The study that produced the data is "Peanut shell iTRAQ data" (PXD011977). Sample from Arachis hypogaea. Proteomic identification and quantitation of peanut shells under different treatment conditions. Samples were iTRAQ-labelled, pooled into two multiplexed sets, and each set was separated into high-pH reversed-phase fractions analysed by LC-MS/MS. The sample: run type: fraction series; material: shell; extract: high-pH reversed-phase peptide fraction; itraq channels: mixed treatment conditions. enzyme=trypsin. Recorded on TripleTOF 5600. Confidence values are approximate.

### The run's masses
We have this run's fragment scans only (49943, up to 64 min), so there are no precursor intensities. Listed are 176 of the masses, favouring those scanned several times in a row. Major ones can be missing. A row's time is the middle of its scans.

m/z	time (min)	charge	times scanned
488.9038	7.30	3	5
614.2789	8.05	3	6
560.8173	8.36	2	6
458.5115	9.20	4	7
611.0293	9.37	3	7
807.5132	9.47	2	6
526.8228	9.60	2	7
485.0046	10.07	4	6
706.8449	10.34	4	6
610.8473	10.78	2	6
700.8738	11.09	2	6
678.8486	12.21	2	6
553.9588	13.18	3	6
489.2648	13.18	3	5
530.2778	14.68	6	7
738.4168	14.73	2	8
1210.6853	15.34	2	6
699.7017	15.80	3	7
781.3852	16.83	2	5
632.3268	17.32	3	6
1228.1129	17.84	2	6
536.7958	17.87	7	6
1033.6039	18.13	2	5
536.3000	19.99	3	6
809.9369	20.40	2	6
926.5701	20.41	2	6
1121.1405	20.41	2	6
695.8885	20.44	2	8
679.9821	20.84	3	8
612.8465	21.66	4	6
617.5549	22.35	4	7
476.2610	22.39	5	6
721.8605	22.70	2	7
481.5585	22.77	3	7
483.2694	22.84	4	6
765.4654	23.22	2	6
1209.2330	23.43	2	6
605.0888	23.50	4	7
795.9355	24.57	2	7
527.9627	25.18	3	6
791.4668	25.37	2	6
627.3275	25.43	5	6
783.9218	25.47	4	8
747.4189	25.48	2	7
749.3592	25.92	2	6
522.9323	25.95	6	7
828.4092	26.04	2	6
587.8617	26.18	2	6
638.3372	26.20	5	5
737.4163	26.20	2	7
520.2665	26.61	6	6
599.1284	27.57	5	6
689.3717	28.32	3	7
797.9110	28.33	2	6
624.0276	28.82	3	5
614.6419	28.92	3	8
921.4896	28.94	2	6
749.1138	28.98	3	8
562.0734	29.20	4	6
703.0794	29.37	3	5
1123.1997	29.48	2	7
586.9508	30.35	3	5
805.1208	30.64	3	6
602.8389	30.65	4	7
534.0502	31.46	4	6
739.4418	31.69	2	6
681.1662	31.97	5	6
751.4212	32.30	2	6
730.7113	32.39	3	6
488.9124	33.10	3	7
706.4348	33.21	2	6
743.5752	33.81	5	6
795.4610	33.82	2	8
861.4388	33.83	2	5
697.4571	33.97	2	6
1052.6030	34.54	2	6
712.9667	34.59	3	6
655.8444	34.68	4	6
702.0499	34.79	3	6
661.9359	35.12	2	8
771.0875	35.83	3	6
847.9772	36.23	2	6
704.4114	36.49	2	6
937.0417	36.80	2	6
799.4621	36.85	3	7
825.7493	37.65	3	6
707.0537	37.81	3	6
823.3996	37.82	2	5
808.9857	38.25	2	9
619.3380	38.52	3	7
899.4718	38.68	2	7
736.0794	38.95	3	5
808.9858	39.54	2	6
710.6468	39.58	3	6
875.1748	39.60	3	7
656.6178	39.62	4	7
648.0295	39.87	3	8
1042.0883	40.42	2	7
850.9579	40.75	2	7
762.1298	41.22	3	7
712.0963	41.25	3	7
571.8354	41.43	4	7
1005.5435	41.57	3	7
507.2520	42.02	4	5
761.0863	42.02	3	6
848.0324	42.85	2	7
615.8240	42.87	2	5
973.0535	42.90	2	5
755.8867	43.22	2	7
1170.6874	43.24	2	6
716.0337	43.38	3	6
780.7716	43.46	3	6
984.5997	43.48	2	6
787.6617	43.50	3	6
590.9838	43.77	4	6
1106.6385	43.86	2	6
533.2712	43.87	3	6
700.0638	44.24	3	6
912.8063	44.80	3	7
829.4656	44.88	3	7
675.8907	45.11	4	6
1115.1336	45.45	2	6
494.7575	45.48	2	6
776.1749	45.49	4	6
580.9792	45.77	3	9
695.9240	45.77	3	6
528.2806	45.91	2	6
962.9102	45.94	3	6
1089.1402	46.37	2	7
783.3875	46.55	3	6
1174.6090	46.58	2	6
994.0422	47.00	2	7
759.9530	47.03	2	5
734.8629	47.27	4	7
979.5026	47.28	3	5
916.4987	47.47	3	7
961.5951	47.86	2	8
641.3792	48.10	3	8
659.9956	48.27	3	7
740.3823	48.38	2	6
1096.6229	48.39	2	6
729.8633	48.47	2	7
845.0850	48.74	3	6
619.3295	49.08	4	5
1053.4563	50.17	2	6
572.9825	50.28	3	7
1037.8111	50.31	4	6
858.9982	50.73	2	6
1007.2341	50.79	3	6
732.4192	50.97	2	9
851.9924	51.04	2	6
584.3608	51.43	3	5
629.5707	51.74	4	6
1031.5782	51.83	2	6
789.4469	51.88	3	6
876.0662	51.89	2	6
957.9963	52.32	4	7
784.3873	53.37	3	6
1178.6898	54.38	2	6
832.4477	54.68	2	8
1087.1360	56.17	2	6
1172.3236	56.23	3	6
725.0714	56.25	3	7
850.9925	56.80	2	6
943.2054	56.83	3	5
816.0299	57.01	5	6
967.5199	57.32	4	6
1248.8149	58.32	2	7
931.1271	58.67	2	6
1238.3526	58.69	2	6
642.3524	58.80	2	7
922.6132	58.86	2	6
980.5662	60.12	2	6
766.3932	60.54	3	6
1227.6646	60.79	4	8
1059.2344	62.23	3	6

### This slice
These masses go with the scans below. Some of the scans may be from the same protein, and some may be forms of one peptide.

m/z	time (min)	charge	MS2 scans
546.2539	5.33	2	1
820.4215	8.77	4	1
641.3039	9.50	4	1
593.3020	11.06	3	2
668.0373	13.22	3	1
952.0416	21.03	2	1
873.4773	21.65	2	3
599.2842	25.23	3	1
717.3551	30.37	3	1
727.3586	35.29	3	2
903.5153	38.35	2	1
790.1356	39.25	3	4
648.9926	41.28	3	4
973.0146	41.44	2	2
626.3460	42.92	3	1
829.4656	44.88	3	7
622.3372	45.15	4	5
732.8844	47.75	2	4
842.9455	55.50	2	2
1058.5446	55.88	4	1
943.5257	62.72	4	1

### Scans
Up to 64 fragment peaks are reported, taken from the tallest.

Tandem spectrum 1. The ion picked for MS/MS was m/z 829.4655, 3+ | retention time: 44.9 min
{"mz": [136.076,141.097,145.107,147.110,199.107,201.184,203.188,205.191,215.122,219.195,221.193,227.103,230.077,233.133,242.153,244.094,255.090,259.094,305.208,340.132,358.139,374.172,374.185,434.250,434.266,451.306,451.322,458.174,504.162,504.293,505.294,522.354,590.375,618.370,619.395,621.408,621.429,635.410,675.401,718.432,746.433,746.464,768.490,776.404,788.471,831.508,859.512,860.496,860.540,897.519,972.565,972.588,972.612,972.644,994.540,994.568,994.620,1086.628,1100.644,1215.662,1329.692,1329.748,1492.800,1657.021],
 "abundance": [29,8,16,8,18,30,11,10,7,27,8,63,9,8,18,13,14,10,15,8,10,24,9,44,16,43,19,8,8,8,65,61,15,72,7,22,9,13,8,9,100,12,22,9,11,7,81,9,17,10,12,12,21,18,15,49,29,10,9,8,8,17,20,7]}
Peptide candidates:
* (+304.21)-EALQLLQDNYPEFVAK(+304.21) - 99%
What each peak is: 451.322 (y1+) | 522.354 (y2+) | 621.429 (y3+) | 768.490 (y4+) | 897.519 (y5+) | 994.568 (y6+) | 434.250 (b1+) | 505.294 (b2+) | 618.370 (b3+) | 746.433 (b4+) | 859.512 (b5+) | 972.612 (b6+) | 1100.644 (b7+) | 1329.748 (b9+) | 1492.800 (b10+) | 590.375 (a3+) | 199.107 (internal-PE-CO) | 227.103 (internal-PE) | 230.077 (internal-DN) | 244.094 (internal-QD) | 374.172 (internal-PEF) | 136.076 (immonium Y)

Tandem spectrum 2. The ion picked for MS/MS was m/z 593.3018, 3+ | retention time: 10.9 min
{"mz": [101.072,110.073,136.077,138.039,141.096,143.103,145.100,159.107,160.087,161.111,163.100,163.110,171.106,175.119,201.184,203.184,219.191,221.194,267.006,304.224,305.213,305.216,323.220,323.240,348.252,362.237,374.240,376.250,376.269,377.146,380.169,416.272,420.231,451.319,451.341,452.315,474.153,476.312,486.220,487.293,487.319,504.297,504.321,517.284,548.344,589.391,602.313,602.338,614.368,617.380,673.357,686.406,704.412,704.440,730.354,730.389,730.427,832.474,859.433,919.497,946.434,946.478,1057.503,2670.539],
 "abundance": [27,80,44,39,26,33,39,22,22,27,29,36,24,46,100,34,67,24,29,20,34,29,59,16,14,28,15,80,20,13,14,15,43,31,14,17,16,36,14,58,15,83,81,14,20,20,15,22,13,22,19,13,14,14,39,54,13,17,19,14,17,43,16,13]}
Peptide candidates:
* (+304.21)-AQLSQSEGADALQR - 99%
What each peak is: 175.119 (y1+) | 487.293 (y4+) | 673.357 (y6+) | 730.389 (y7+) | 859.433 (y8+) | 946.478 (y9+) | 376.250 (b1+) | 704.412 (b4+) | 832.474 (b5+) | 919.497 (b6+) | 1057.503 (y10-NH3+) | 686.406 (b4-H2O+) | 348.252 (a1+) | 476.312 (a2+) | 589.391 (a3+) | 305.213 (cleaved tag)

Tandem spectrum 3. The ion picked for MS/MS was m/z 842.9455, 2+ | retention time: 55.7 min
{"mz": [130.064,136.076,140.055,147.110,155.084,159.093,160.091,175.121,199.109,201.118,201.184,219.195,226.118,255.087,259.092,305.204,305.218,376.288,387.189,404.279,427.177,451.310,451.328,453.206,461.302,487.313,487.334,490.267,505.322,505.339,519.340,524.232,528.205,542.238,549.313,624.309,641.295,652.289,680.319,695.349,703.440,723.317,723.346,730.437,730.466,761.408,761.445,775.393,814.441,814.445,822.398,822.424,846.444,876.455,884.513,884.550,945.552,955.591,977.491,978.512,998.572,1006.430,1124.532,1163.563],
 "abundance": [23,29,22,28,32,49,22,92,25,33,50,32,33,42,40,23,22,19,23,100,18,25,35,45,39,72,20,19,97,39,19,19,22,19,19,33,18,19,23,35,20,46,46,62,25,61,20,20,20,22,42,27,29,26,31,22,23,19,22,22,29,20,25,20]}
Peptide candidates: unassigned

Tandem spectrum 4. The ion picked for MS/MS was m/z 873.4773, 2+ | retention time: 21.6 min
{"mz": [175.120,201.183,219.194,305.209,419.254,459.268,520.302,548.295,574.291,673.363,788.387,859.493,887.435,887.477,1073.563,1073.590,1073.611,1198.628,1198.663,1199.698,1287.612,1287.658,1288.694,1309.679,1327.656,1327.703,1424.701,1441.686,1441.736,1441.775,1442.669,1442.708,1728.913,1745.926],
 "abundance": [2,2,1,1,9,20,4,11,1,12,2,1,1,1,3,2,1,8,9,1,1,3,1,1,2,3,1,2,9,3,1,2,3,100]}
Peptide candidates:
* (+304.21)-NEPTIVDVDLGNR - 99%
What each peak is: 175.120 (y1+) | 459.268 (y4+) | 574.291 (y5+) | 673.363 (y6+) | 788.387 (y7+) | 1198.628 (y11+) | 1327.703 (y12+) | 419.254 (b1+) | 548.295 (b2+) | 859.493 (b5+) | 1073.590 (b7+) | 1287.658 (b9+) | 1309.679 (y12-H2O+) | 520.302 (a2+) | 1745.926 (prec+)

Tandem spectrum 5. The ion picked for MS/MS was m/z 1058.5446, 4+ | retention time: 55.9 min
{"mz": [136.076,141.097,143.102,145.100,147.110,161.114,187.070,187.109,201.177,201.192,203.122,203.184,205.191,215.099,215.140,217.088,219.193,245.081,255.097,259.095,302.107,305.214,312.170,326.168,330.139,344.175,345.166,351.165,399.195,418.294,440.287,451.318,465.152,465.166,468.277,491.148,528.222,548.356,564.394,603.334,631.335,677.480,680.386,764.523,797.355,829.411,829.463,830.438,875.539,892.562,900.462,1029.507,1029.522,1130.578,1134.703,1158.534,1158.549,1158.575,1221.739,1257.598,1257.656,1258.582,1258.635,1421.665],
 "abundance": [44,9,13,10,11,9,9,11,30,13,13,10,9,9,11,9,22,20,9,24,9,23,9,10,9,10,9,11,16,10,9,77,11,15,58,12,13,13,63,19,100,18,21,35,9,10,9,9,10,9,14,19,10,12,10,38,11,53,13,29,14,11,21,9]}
Peptide candidates:
* (+304.21)-YYPTAEEVYGEDVETLVMDEDEQSLEQSIIK(+304.21) - 90%
What each peak is: 451.318 (y1+) | 564.394 (y2+) | 677.480 (y3+) | 764.523 (y4+) | 892.562 (y5+) | 1134.703 (y7+) | 1221.739 (y8+) | 468.277 (b1+) | 631.335 (b2+) | 900.462 (b5+) | 1029.522 (b6+) | 1158.575 (b7+) | 875.539 (y5-NH3+) | 440.287 (a1+) | 603.334 (a2+) | 187.070 (internal-GE) | 215.140 (internal-TL) | 259.095 (internal-EE) | 491.148 (internal-MDED) | 136.076 (immonium Y) | 305.214 (cleaved tag)

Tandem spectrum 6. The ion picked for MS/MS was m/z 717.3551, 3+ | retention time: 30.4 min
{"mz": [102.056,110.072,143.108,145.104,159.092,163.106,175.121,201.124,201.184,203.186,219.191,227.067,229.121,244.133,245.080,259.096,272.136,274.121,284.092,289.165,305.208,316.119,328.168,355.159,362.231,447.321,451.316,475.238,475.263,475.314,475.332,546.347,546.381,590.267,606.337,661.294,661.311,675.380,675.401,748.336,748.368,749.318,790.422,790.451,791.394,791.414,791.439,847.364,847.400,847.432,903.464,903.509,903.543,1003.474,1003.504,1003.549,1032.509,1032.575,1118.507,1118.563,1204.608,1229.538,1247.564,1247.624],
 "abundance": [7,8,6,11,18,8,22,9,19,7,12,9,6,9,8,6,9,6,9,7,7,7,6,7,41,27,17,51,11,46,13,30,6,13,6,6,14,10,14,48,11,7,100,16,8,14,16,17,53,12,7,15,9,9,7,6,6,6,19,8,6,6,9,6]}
Peptide candidates:
* (+304.21)-GLAEDIEN(+0.98)GVVSADWNR - 99%
What each peak is: 175.121 (y1+) | 289.165 (y2+) | 475.238 (y3+) | 590.267 (y4+) | 661.311 (y5+) | 748.336 (y6+) | 847.400 (y7+) | 1003.504 (y9+) | 1118.507 (y10+) | 1247.564 (y11+) | 362.231 (b1+) | 475.314 (b2+) | 546.347 (b3+) | 675.401 (b4+) | 790.422 (b5+) | 903.509 (b6+) | 1204.608 (b9+) | 272.136 (y2-NH3+) | 1229.538 (y11-H2O+) | 447.321 (a2+) | 102.056 (immonium E) | 159.092 (immonium W)

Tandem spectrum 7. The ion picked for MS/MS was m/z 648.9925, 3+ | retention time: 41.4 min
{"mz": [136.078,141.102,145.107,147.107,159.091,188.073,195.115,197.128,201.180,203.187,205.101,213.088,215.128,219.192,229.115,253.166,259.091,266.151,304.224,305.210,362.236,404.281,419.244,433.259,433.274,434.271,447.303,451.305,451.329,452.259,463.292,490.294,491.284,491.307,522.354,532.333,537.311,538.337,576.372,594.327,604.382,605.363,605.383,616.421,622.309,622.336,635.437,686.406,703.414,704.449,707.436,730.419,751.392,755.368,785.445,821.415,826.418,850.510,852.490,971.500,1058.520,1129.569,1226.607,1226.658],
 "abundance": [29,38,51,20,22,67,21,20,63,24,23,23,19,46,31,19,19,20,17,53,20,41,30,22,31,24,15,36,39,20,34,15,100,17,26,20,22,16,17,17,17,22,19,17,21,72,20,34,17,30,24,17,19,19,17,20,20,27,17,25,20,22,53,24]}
Peptide candidates:
* (+304.21)-WMPPASGELRPDVW - 99%
What each peak is: 205.101 (y1+) | 785.445 (y6+) | 971.500 (y8+) | 1058.520 (y9+) | 1129.569 (y10+) | 1226.607 (y11+) | 491.284 (b1+) | 622.336 (b2+) | 821.415 (b12++) | 463.292 (a1+) | 594.327 (a2+) | 266.151 (internal-PPA) | 159.091 (immonium W)

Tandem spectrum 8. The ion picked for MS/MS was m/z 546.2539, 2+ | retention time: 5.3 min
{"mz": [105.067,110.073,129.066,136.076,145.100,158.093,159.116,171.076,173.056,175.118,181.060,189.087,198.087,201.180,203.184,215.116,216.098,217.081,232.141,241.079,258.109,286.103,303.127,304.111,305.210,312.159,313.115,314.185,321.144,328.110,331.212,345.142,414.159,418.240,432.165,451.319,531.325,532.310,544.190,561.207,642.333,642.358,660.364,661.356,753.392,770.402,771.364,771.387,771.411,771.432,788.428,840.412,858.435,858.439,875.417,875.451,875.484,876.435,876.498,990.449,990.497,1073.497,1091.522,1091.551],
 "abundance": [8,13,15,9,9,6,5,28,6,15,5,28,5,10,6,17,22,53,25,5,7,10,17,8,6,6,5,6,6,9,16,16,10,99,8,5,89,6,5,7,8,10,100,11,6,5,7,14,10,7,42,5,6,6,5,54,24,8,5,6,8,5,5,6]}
Peptide candidates:
* DTQTDLWGR - 95%
What each peak is: 175.118 (y1+) | 232.141 (y2+) | 875.451 (y7+) | 217.081 (b2+) | 345.142 (b3+) | 561.207 (b5+) | 158.093 (y1-NH3+) | 215.116 (y2-NH3+) | 328.110 (b3-NH3+) | 544.190 (b5-NH3+) | 189.087 (a2+)

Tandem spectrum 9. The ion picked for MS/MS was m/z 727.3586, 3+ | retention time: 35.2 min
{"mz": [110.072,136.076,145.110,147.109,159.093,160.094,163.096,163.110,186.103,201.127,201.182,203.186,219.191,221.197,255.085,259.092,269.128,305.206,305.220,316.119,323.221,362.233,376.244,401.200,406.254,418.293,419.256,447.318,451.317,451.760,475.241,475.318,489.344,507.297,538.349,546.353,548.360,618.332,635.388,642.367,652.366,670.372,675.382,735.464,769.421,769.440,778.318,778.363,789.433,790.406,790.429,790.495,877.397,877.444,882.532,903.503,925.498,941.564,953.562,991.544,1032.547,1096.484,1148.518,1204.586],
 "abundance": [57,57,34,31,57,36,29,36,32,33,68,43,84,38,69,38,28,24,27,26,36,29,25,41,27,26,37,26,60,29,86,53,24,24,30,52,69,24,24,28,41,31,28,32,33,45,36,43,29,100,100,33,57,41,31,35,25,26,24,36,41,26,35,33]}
Peptide candidates:
* (+304.21)-GLAEDIEN(+0.98)GVVSTDWNR - 95%
What each peak is: 475.241 (y3+) | 778.363 (y6+) | 1148.518 (y10+) | 362.233 (b1+) | 475.318 (b2+) | 546.353 (b3+) | 790.429 (b5+) | 903.503 (b6+) | 1032.547 (b7+) | 1204.586 (b9+) | 447.318 (a2+) | 159.093 (immonium W)

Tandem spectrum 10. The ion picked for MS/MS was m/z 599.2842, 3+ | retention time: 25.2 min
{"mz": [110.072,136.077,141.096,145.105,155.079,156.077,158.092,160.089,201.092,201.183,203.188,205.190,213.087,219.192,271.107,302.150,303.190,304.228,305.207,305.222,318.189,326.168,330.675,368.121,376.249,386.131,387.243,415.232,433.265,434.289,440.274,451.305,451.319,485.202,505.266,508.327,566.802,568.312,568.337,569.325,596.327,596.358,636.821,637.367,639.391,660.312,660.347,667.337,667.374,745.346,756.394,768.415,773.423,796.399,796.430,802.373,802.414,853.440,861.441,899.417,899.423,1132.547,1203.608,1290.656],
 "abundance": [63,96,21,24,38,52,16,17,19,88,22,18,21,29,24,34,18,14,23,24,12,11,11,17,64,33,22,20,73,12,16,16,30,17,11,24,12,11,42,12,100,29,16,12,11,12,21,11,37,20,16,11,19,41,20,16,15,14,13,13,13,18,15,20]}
Peptide candidates:
* (+304.21)-AGYAETPGFLVDDH - 99%
What each peak is: 156.077 (y1+) | 271.107 (y2+) | 386.131 (y3+) | 485.202 (y4+) | 745.346 (y6+) | 802.373 (y7+) | 899.423 (y8+) | 376.249 (b1+) | 433.265 (b2+) | 596.327 (b3+) | 667.374 (b4+) | 796.399 (b5+) | 368.121 (y3-H2O+) | 568.337 (a3+) | 768.415 (a5+) | 302.150 (internal-PGF) | 415.232 (internal-PGFL) | 110.072 (immonium H) | 136.077 (immonium Y)

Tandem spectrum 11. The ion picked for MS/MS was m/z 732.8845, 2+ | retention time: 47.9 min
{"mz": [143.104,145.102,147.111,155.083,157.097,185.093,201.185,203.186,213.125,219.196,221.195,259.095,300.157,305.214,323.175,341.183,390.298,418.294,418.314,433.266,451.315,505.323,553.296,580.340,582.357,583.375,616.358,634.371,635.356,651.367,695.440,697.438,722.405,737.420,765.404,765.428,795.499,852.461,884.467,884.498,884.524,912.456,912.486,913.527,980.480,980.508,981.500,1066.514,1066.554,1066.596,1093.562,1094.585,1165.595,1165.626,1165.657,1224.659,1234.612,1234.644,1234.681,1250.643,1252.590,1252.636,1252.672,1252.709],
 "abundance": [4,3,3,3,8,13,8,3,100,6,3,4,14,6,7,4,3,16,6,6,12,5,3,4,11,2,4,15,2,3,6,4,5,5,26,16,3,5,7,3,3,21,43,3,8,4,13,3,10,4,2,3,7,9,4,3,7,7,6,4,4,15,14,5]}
Peptide candidates:
* (+304.21)-ISEMFPGVSPP - 99%
What each peak is: 213.125 (y2+) | 300.157 (y3+) | 553.296 (y6+) | 418.294 (b1+) | 505.323 (b2+) | 634.371 (b3+) | 765.404 (b4+) | 912.486 (b5+) | 1066.554 (b7+) | 1165.626 (b8+) | 1252.672 (b9+) | 616.358 (b3-H2O+) | 1234.644 (b9-H2O+) | 390.298 (a1+) | 737.420 (a4+) | 1224.659 (a9+) | 155.083 (internal-PG) | 157.097 (internal-GV) | 185.093 (internal-SP) | 341.183 (internal-PGVS) | 305.214 (cleaved tag)

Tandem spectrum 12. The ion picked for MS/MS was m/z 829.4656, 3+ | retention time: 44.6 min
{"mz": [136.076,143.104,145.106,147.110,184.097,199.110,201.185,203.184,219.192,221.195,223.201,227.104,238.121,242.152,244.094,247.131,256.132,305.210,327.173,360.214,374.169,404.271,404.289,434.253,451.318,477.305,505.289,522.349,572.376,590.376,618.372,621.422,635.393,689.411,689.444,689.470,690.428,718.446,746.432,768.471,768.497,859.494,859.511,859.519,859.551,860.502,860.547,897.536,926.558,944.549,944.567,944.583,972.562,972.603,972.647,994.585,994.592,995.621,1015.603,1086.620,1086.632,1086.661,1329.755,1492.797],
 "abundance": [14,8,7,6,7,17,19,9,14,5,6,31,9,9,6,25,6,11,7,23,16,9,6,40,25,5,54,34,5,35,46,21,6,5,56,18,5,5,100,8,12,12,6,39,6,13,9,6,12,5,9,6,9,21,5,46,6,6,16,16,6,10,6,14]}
The same precursor as scan 1 and at about the same time. Recurring here: scan 1's b9+, b10+, y1+, y2+, y3+, y4+, y5+ and y6+.
Peptide candidates:
* (+304.21)-EALQLLQDNYPEFVAK(+304.21) - 99%
What each peak is: 451.318 (y1+) | 522.349 (y2+) | 621.422 (y3+) | 768.497 (y4+) | 897.536 (y5+) | 994.585 (y6+) | 434.253 (b1+) | 505.289 (b2+) | 618.372 (b3+) | 746.432 (b4+) | 859.519 (b5+) | 972.603 (b6+) | 1329.755 (b9+) | 1492.797 (b10+) | 477.305 (a2+) | 590.376 (a3+) | 227.104 (internal-PE) | 242.152 (internal-LQ) | 244.094 (internal-QD) | 374.169 (internal-PEF) | 136.076 (immonium Y) | 305.210 (cleaved tag)

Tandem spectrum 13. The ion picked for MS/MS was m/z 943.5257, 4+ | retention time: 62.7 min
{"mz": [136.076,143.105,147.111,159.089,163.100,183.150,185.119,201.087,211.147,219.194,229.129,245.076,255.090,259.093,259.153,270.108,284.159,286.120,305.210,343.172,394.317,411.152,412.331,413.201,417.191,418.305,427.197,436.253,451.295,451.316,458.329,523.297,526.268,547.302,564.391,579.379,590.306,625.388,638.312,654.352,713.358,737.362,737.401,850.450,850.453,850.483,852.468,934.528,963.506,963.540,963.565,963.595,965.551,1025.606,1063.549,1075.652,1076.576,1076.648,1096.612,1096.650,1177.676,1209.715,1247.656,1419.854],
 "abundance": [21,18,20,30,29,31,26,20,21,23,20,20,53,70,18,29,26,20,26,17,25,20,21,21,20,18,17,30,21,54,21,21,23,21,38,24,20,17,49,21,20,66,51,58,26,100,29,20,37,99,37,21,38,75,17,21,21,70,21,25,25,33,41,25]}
Peptide candidates:
* (+304.21)-MSDVLLLTSDEAESLTGLGDPILAGQEFLK(+304.21) - 90%
What each peak is: 451.316 (y1+) | 564.391 (y2+) | 1025.606 (y6+) | 1096.612 (y7+) | 1209.715 (y8+) | 1419.854 (y10+) | 436.253 (b1+) | 638.312 (b3+) | 850.453 (b5+) | 963.540 (b6+) | 1076.648 (b7+) | 1177.676 (b8+) | 270.108 (internal-GDP) | 305.210 (cleaved tag)

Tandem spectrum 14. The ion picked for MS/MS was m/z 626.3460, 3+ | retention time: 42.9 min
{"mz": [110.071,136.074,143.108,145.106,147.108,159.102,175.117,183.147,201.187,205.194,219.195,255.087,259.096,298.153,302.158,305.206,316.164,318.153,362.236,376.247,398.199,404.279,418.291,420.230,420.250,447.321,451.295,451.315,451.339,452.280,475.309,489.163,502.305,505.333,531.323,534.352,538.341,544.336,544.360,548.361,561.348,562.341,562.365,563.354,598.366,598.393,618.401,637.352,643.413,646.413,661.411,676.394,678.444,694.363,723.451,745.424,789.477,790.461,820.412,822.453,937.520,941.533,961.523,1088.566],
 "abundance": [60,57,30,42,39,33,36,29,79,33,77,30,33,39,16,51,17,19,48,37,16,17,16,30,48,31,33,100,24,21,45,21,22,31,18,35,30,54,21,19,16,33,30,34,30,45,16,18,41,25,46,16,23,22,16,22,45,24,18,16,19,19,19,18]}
Peptide candidates:
* (+304.21)-GLSVQFDDLFK(+304.21) - 99%
What each peak is: 451.315 (y1+) | 598.393 (y2+) | 941.533 (y5+) | 362.236 (b1+) | 475.309 (b2+) | 562.341 (b3+) | 661.411 (b4+) | 789.477 (b5+) | 544.336 (b3-H2O+) | 643.413 (b4-H2O+) | 447.321 (a2+) | 534.352 (a3+)

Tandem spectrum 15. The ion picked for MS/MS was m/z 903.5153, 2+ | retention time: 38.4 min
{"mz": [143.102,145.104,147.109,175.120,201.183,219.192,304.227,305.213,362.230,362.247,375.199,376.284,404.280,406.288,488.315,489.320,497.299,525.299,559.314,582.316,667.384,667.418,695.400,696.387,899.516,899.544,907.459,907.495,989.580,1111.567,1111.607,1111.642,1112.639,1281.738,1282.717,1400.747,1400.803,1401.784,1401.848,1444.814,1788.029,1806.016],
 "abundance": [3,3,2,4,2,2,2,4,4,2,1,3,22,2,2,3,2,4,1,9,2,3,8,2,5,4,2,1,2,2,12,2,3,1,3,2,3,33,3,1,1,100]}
Peptide candidates:
* (+304.21)-GYGIPDLNLAIAER - 99%
What each peak is: 175.120 (y1+) | 375.199 (y3+) | 559.314 (y5+) | 899.544 (y8+) | 1111.607 (y10+) | 1281.738 (y12+) | 362.230 (b1+) | 525.299 (b2+) | 582.316 (b3+) | 695.400 (b4+) | 907.495 (b6+) | 497.299 (a2+) | 1806.016 (prec+) | 305.213 (cleaved tag)

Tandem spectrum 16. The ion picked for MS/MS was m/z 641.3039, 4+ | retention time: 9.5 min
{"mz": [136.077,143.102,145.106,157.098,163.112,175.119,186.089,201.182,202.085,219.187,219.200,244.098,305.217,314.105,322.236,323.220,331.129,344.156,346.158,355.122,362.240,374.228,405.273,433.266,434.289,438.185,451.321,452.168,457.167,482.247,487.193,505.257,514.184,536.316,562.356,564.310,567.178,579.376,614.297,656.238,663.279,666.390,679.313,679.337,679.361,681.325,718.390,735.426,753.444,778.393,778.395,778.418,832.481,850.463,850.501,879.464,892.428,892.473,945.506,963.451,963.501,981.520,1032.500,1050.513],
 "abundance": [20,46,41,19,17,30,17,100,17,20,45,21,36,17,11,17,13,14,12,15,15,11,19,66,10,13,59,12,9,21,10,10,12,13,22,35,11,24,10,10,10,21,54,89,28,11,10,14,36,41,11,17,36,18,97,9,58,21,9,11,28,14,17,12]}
Peptide candidates:
* (+304.21)-QMDVNASNESSNMPSSQK(+304.21) - 99%
What each peak is: 451.321 (y1+) | 579.376 (y2+) | 753.444 (y4+) | 850.501 (y5+) | 981.520 (y6+) | 433.266 (b1+) | 564.310 (b2+) | 679.337 (b3+) | 778.418 (b4+) | 963.501 (b6+) | 1050.513 (b7+) | 434.289 (y1-NH3+) | 562.356 (y2-NH3+) | 735.426 (y4-H2O+) | 832.481 (y5-H2O+) | 1032.500 (b7-H2O+) | 405.273 (a1+) | 536.316 (a2+)

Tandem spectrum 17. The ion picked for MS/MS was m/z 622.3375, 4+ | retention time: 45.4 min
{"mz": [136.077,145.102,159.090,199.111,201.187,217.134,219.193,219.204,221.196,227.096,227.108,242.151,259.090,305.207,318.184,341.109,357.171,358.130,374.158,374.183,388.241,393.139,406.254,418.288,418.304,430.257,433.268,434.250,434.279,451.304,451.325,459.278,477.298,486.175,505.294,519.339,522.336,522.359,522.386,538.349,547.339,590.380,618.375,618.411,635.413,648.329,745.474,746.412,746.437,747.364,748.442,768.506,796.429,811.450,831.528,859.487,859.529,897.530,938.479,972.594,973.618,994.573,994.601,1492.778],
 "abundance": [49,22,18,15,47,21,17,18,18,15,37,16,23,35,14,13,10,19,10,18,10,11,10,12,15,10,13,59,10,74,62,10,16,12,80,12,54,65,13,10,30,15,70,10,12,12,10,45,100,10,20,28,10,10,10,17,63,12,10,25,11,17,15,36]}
Same neutral mass as scan 1, in a different charge state. Recurring here: scan 1's b4+, b5+, b6+, b10+, y1+, y2+, y4+ and y5+.
Peptide candidates:
* (+304.21)-EALQLLQDNYPEFVAK(+304.21) - 99%
What each peak is: 451.325 (y1+) | 522.359 (y2+) | 768.506 (y4+) | 897.530 (y5+) | 994.601 (y6+) | 434.250 (b1+) | 505.294 (b2+) | 618.375 (b3+) | 746.437 (b4+) | 859.529 (b5+) | 972.594 (b6+) | 1492.778 (b10+) | 406.254 (a1+) | 477.298 (a2+) | 590.380 (a3+) | 831.528 (a5+) | 242.151 (internal-LQ) | 318.184 (internal-FVA) | 393.139 (internal-DNY) | 136.077 (immonium Y)

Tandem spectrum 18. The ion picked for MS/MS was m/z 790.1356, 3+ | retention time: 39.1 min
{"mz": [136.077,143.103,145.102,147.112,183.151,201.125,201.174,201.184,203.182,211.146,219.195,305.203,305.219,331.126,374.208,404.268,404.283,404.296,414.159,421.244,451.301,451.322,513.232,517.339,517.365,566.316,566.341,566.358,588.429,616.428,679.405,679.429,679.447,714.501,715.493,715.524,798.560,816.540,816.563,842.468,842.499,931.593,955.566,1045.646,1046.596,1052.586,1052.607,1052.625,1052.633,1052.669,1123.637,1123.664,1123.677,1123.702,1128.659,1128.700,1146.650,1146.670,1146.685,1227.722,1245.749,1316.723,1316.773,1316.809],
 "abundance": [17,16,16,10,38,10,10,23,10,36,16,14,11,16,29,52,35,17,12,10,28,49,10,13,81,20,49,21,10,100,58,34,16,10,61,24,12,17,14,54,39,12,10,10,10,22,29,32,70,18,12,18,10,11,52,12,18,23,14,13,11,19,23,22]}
Peptide candidates:
* (+304.21)-VLVVTNN(+0.98)TVAPLYLDK(+304.21) - 65%
* (+304.21)-VLVVTN(+0.98)NTVAPLYLDK(+304.21) - 30%
These differ only in where the modification sits.
What each peak is under the best match: 451.322 (y1+) | 566.341 (y2+) | 679.429 (y3+) | 842.499 (y4+) | 955.566 (y5+) | 1052.633 (y6+) | 1123.664 (y7+) | 404.283 (b1+) | 517.365 (b2+) | 616.428 (b3+) | 715.493 (b4+) | 816.540 (b5+) | 1146.670 (b8+) | 1245.749 (b9+) | 1316.773 (b10+) | 1128.659 (b8-H2O+) | 1227.722 (b9-H2O+) | 588.429 (a3+) | 201.125 (internal-VT) | 331.126 (internal-TNN(+0.98)) | 374.208 (internal-PLY) | 136.077 (immonium Y)

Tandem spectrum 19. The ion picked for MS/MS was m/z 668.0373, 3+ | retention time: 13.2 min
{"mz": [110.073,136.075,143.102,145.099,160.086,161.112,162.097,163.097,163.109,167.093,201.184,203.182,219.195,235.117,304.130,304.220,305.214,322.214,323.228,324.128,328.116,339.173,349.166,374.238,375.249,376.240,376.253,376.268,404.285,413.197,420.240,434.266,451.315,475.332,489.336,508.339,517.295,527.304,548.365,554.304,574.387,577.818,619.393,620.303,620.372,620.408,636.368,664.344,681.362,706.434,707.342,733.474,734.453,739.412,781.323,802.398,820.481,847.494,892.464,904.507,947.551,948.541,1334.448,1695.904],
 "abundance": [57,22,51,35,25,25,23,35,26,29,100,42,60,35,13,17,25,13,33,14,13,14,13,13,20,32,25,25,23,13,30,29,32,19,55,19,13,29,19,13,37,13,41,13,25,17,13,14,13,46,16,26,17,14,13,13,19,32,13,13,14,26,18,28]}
Peptide candidates:
* (+304.21)-AIMINTPHNPTGK(+304.21) - 99%
What each peak is: 451.315 (y1+) | 508.339 (y2+) | 706.434 (y4+) | 820.481 (y5+) | 376.253 (b1+) | 489.336 (b2+) | 620.372 (b3+) | 847.494 (b5+) | 948.541 (b6+) | 110.073 (immonium H) | 305.214 (cleaved tag)

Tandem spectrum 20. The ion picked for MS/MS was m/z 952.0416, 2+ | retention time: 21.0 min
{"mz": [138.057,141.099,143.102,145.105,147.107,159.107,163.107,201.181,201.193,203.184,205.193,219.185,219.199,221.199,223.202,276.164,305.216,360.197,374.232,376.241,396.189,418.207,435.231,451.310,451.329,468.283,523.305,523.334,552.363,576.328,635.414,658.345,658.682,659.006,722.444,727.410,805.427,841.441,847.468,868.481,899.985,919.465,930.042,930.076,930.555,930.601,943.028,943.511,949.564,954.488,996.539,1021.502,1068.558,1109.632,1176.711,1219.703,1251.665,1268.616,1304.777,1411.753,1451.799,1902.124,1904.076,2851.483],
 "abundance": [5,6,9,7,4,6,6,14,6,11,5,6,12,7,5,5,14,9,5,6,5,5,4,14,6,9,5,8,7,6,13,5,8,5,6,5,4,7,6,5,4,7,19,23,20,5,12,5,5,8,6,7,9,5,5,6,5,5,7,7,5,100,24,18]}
Peptide candidates:
* (+304.21)-YMGANINLSPSK(+304.21) - 99%
What each peak is: 451.310 (y1+) | 635.414 (y3+) | 722.444 (y4+) | 949.564 (y6+) | 1176.711 (y8+) | 1304.777 (y10+) | 468.283 (b1+) | 841.441 (b5+) | 954.488 (b6+) | 1068.558 (b7+) | 523.305 (y7-NH3++) | 1251.665 (b9-NH3+) | 943.028 (prec-H2O++) | 943.511 (prec-NH3++) | 305.216 (cleaved tag)

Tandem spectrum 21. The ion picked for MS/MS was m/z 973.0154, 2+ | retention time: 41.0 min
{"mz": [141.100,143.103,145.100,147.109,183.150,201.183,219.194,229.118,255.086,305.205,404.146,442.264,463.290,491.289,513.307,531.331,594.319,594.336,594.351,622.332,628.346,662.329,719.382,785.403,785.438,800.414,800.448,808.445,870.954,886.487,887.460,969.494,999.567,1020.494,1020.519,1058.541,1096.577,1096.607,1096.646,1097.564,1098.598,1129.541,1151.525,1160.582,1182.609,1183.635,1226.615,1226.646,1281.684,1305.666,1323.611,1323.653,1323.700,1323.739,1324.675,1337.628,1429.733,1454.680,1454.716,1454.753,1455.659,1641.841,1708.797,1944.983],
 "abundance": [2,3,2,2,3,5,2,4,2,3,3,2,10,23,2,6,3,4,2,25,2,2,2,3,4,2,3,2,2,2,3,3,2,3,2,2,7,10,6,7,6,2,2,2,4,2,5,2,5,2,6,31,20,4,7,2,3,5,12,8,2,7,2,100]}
Same neutral mass as scan 7, at another charge and at about the same time. The peaks in common include scan 7's b1+, b2+, y6+, y9+ and y11+.
Peptide candidates:
* (+304.21)-WMPPASGELRPDVW - 99%
What each peak is: 785.438 (y6+) | 1058.541 (y9+) | 1226.615 (y11+) | 1323.653 (y12+) | 662.329 (y12++) | 1454.716 (y13+) | 491.289 (b1+) | 622.332 (b2+) | 719.382 (b3+) | 887.460 (b5+) | 1160.582 (b8+) | 1429.733 (b10+) | 1641.841 (b12+) | 870.954 (b13++) | 1305.666 (y12-H2O+) | 463.290 (a1+) | 594.336 (a2+) | 1944.983 (prec+)

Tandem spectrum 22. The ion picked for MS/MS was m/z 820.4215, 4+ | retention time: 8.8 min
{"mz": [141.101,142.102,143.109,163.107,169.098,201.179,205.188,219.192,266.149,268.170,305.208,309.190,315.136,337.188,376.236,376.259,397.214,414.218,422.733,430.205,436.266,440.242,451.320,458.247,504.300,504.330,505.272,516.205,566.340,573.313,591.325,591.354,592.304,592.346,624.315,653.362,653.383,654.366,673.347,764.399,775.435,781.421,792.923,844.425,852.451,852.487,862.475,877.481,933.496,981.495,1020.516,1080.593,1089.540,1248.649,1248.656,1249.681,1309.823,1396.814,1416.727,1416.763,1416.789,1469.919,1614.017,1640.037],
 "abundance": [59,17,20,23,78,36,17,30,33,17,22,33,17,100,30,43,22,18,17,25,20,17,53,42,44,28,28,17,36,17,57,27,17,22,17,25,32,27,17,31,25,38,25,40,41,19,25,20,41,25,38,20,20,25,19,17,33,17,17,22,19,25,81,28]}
Peptide candidates:
* (+304.21)-AQSPSSASSSASSSPAPAPAPAVEAQSDK(+304.21) - 90%
What each peak is: 451.320 (y1+) | 566.340 (y2+) | 653.383 (y3+) | 781.421 (y4+) | 852.487 (y5+) | 1080.593 (y7+) | 1248.656 (y9+) | 1416.763 (y11+) | 792.923 (y13++) | 504.300 (b2+) | 775.435 (b5+) | 933.496 (b7+) | 1020.516 (b8+) | 764.399 (y4-NH3+) | 1089.540 (b9-H2O+) | 266.149 (internal-PAP) | 337.188 (internal-PAPA)

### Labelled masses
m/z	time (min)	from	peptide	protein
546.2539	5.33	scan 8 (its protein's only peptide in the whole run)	DTQTDLWGR	1,3-beta-glucan synthase (A0A445DWY8) (rests on one peptide)
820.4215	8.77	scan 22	(+304.21)-AQSPSSASSSASSSPAPAPAPAVEAQSDK(+304.21)	Dihydrolipoamide acetyltransferase component of pyruvate dehydrogenase complex (A0A444XTX5)
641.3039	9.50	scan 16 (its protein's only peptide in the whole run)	(+304.21)-QMDVNASNESSNMPSSQK(+304.21)	Uncharacterized protein (A0A445CH97) (rests on one peptide)
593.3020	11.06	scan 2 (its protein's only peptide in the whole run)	(+304.21)-AQLSQSEGADALQR	3-hydroxybutyryl-CoA dehydrogenase (A0A445DYE4) (rests on one peptide)
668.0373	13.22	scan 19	(+304.21)-AIMINTPHNPTGK(+304.21)	Aminotransferase class I/classII large domain-containing protein (A0A445CA44)
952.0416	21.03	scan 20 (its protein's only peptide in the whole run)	(+304.21)-YMGANINLSPSK(+304.21)	Anthranilate phosphoribosyltransferase (A0A444ZVD6) (rests on one peptide)
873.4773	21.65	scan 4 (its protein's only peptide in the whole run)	(+304.21)-NEPTIVDVDLGNR	3-dehydroquinate synthase, chloroplastic (A0A444WUN5) (rests on one peptide)
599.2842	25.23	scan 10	(+304.21)-AGYAETPGFLVDDH	Glucose-6-phosphate 1-dehydrogenase (A0A445AD74)
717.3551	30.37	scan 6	(+304.21)-GLAEDIEN(+0.98)GVVSADWNR	a variant or close relative of SNU114 homolog (A0A445EN56)
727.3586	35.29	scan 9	(+304.21)-GLAEDIEN(+0.98)GVVSTDWNR	SNU114 homolog (A0A445EN56)
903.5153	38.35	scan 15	(+304.21)-GYGIPDLNLAIAER	Aminotransferase class I/classII large domain-containing protein (A0A445CA44)
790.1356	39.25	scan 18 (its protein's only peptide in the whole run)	(+304.21)-VLVVTNN(+0.98)TVAPLYLDK(+304.21) (site uncertain)	3-dehydroquinate synthase, chloroplastic (A0A444WUN5) (rests on one peptide)
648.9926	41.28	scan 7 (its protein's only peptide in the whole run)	(+304.21)-WMPPASGELRPDVW	NADH dehydrogenase [ubiquinone] 1 alpha subcomplex subunit 13 (A0A444ZT40) (rests on one peptide)
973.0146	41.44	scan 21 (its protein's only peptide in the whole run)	(+304.21)-WMPPASGELRPDVW	NADH dehydrogenase [ubiquinone] 1 alpha subcomplex subunit 13 (A0A444ZT40) (rests on one peptide)
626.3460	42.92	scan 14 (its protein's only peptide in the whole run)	(+304.21)-GLSVQFDDLFK(+304.21)	DExH-box ATP-dependent RNA helicase DExH11 (A0A445AN84) (rests on one peptide)
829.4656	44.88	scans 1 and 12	(+304.21)-EALQLLQDNYPEFVAK(+304.21)	Patellin-3 (A0A445DT01)
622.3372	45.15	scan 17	(+304.21)-EALQLLQDNYPEFVAK(+304.21)	Patellin-3 (A0A445DT01)
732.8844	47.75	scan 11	(+304.21)-ISEMFPGVSPP	Protein TIC 40, chloroplastic (A0A445EVH0)
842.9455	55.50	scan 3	unlabelled	-
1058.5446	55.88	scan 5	(+304.21)-YYPTAEEVYGEDVETLVMDEDEQSLEQSIIK(+304.21)	SNU114 homolog (A0A445EN56)
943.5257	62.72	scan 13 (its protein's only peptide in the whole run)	(+304.21)-MSDVLLLTSDEAESLTGLGDPILAGQEFLK(+304.21)	Carbohydrate kinase PfkB domain-containing protein (A0A445EFF4) (rests on one peptide)

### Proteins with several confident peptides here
- Scans 4 and 18: 2 peptides of 3-dehydroquinate synthase, chloroplastic (Ahy_Scaffold1g107126, A0A444WUN5). These scans cover residues 75-87 and 113-128 of its 441 residues.
- Scans 5, 6 and 9: 3 peptides of SNU114 homolog (Ahy_A01g001309, A0A445EN56) or of its close relatives.
- Scans 15 and 19: 2 peptides of Aminotransferase class I/classII large domain-containing protein (Ahy_A07g033648, A0A445CA44). These scans cover residues 130-143 and 230-242 of its 453 residues.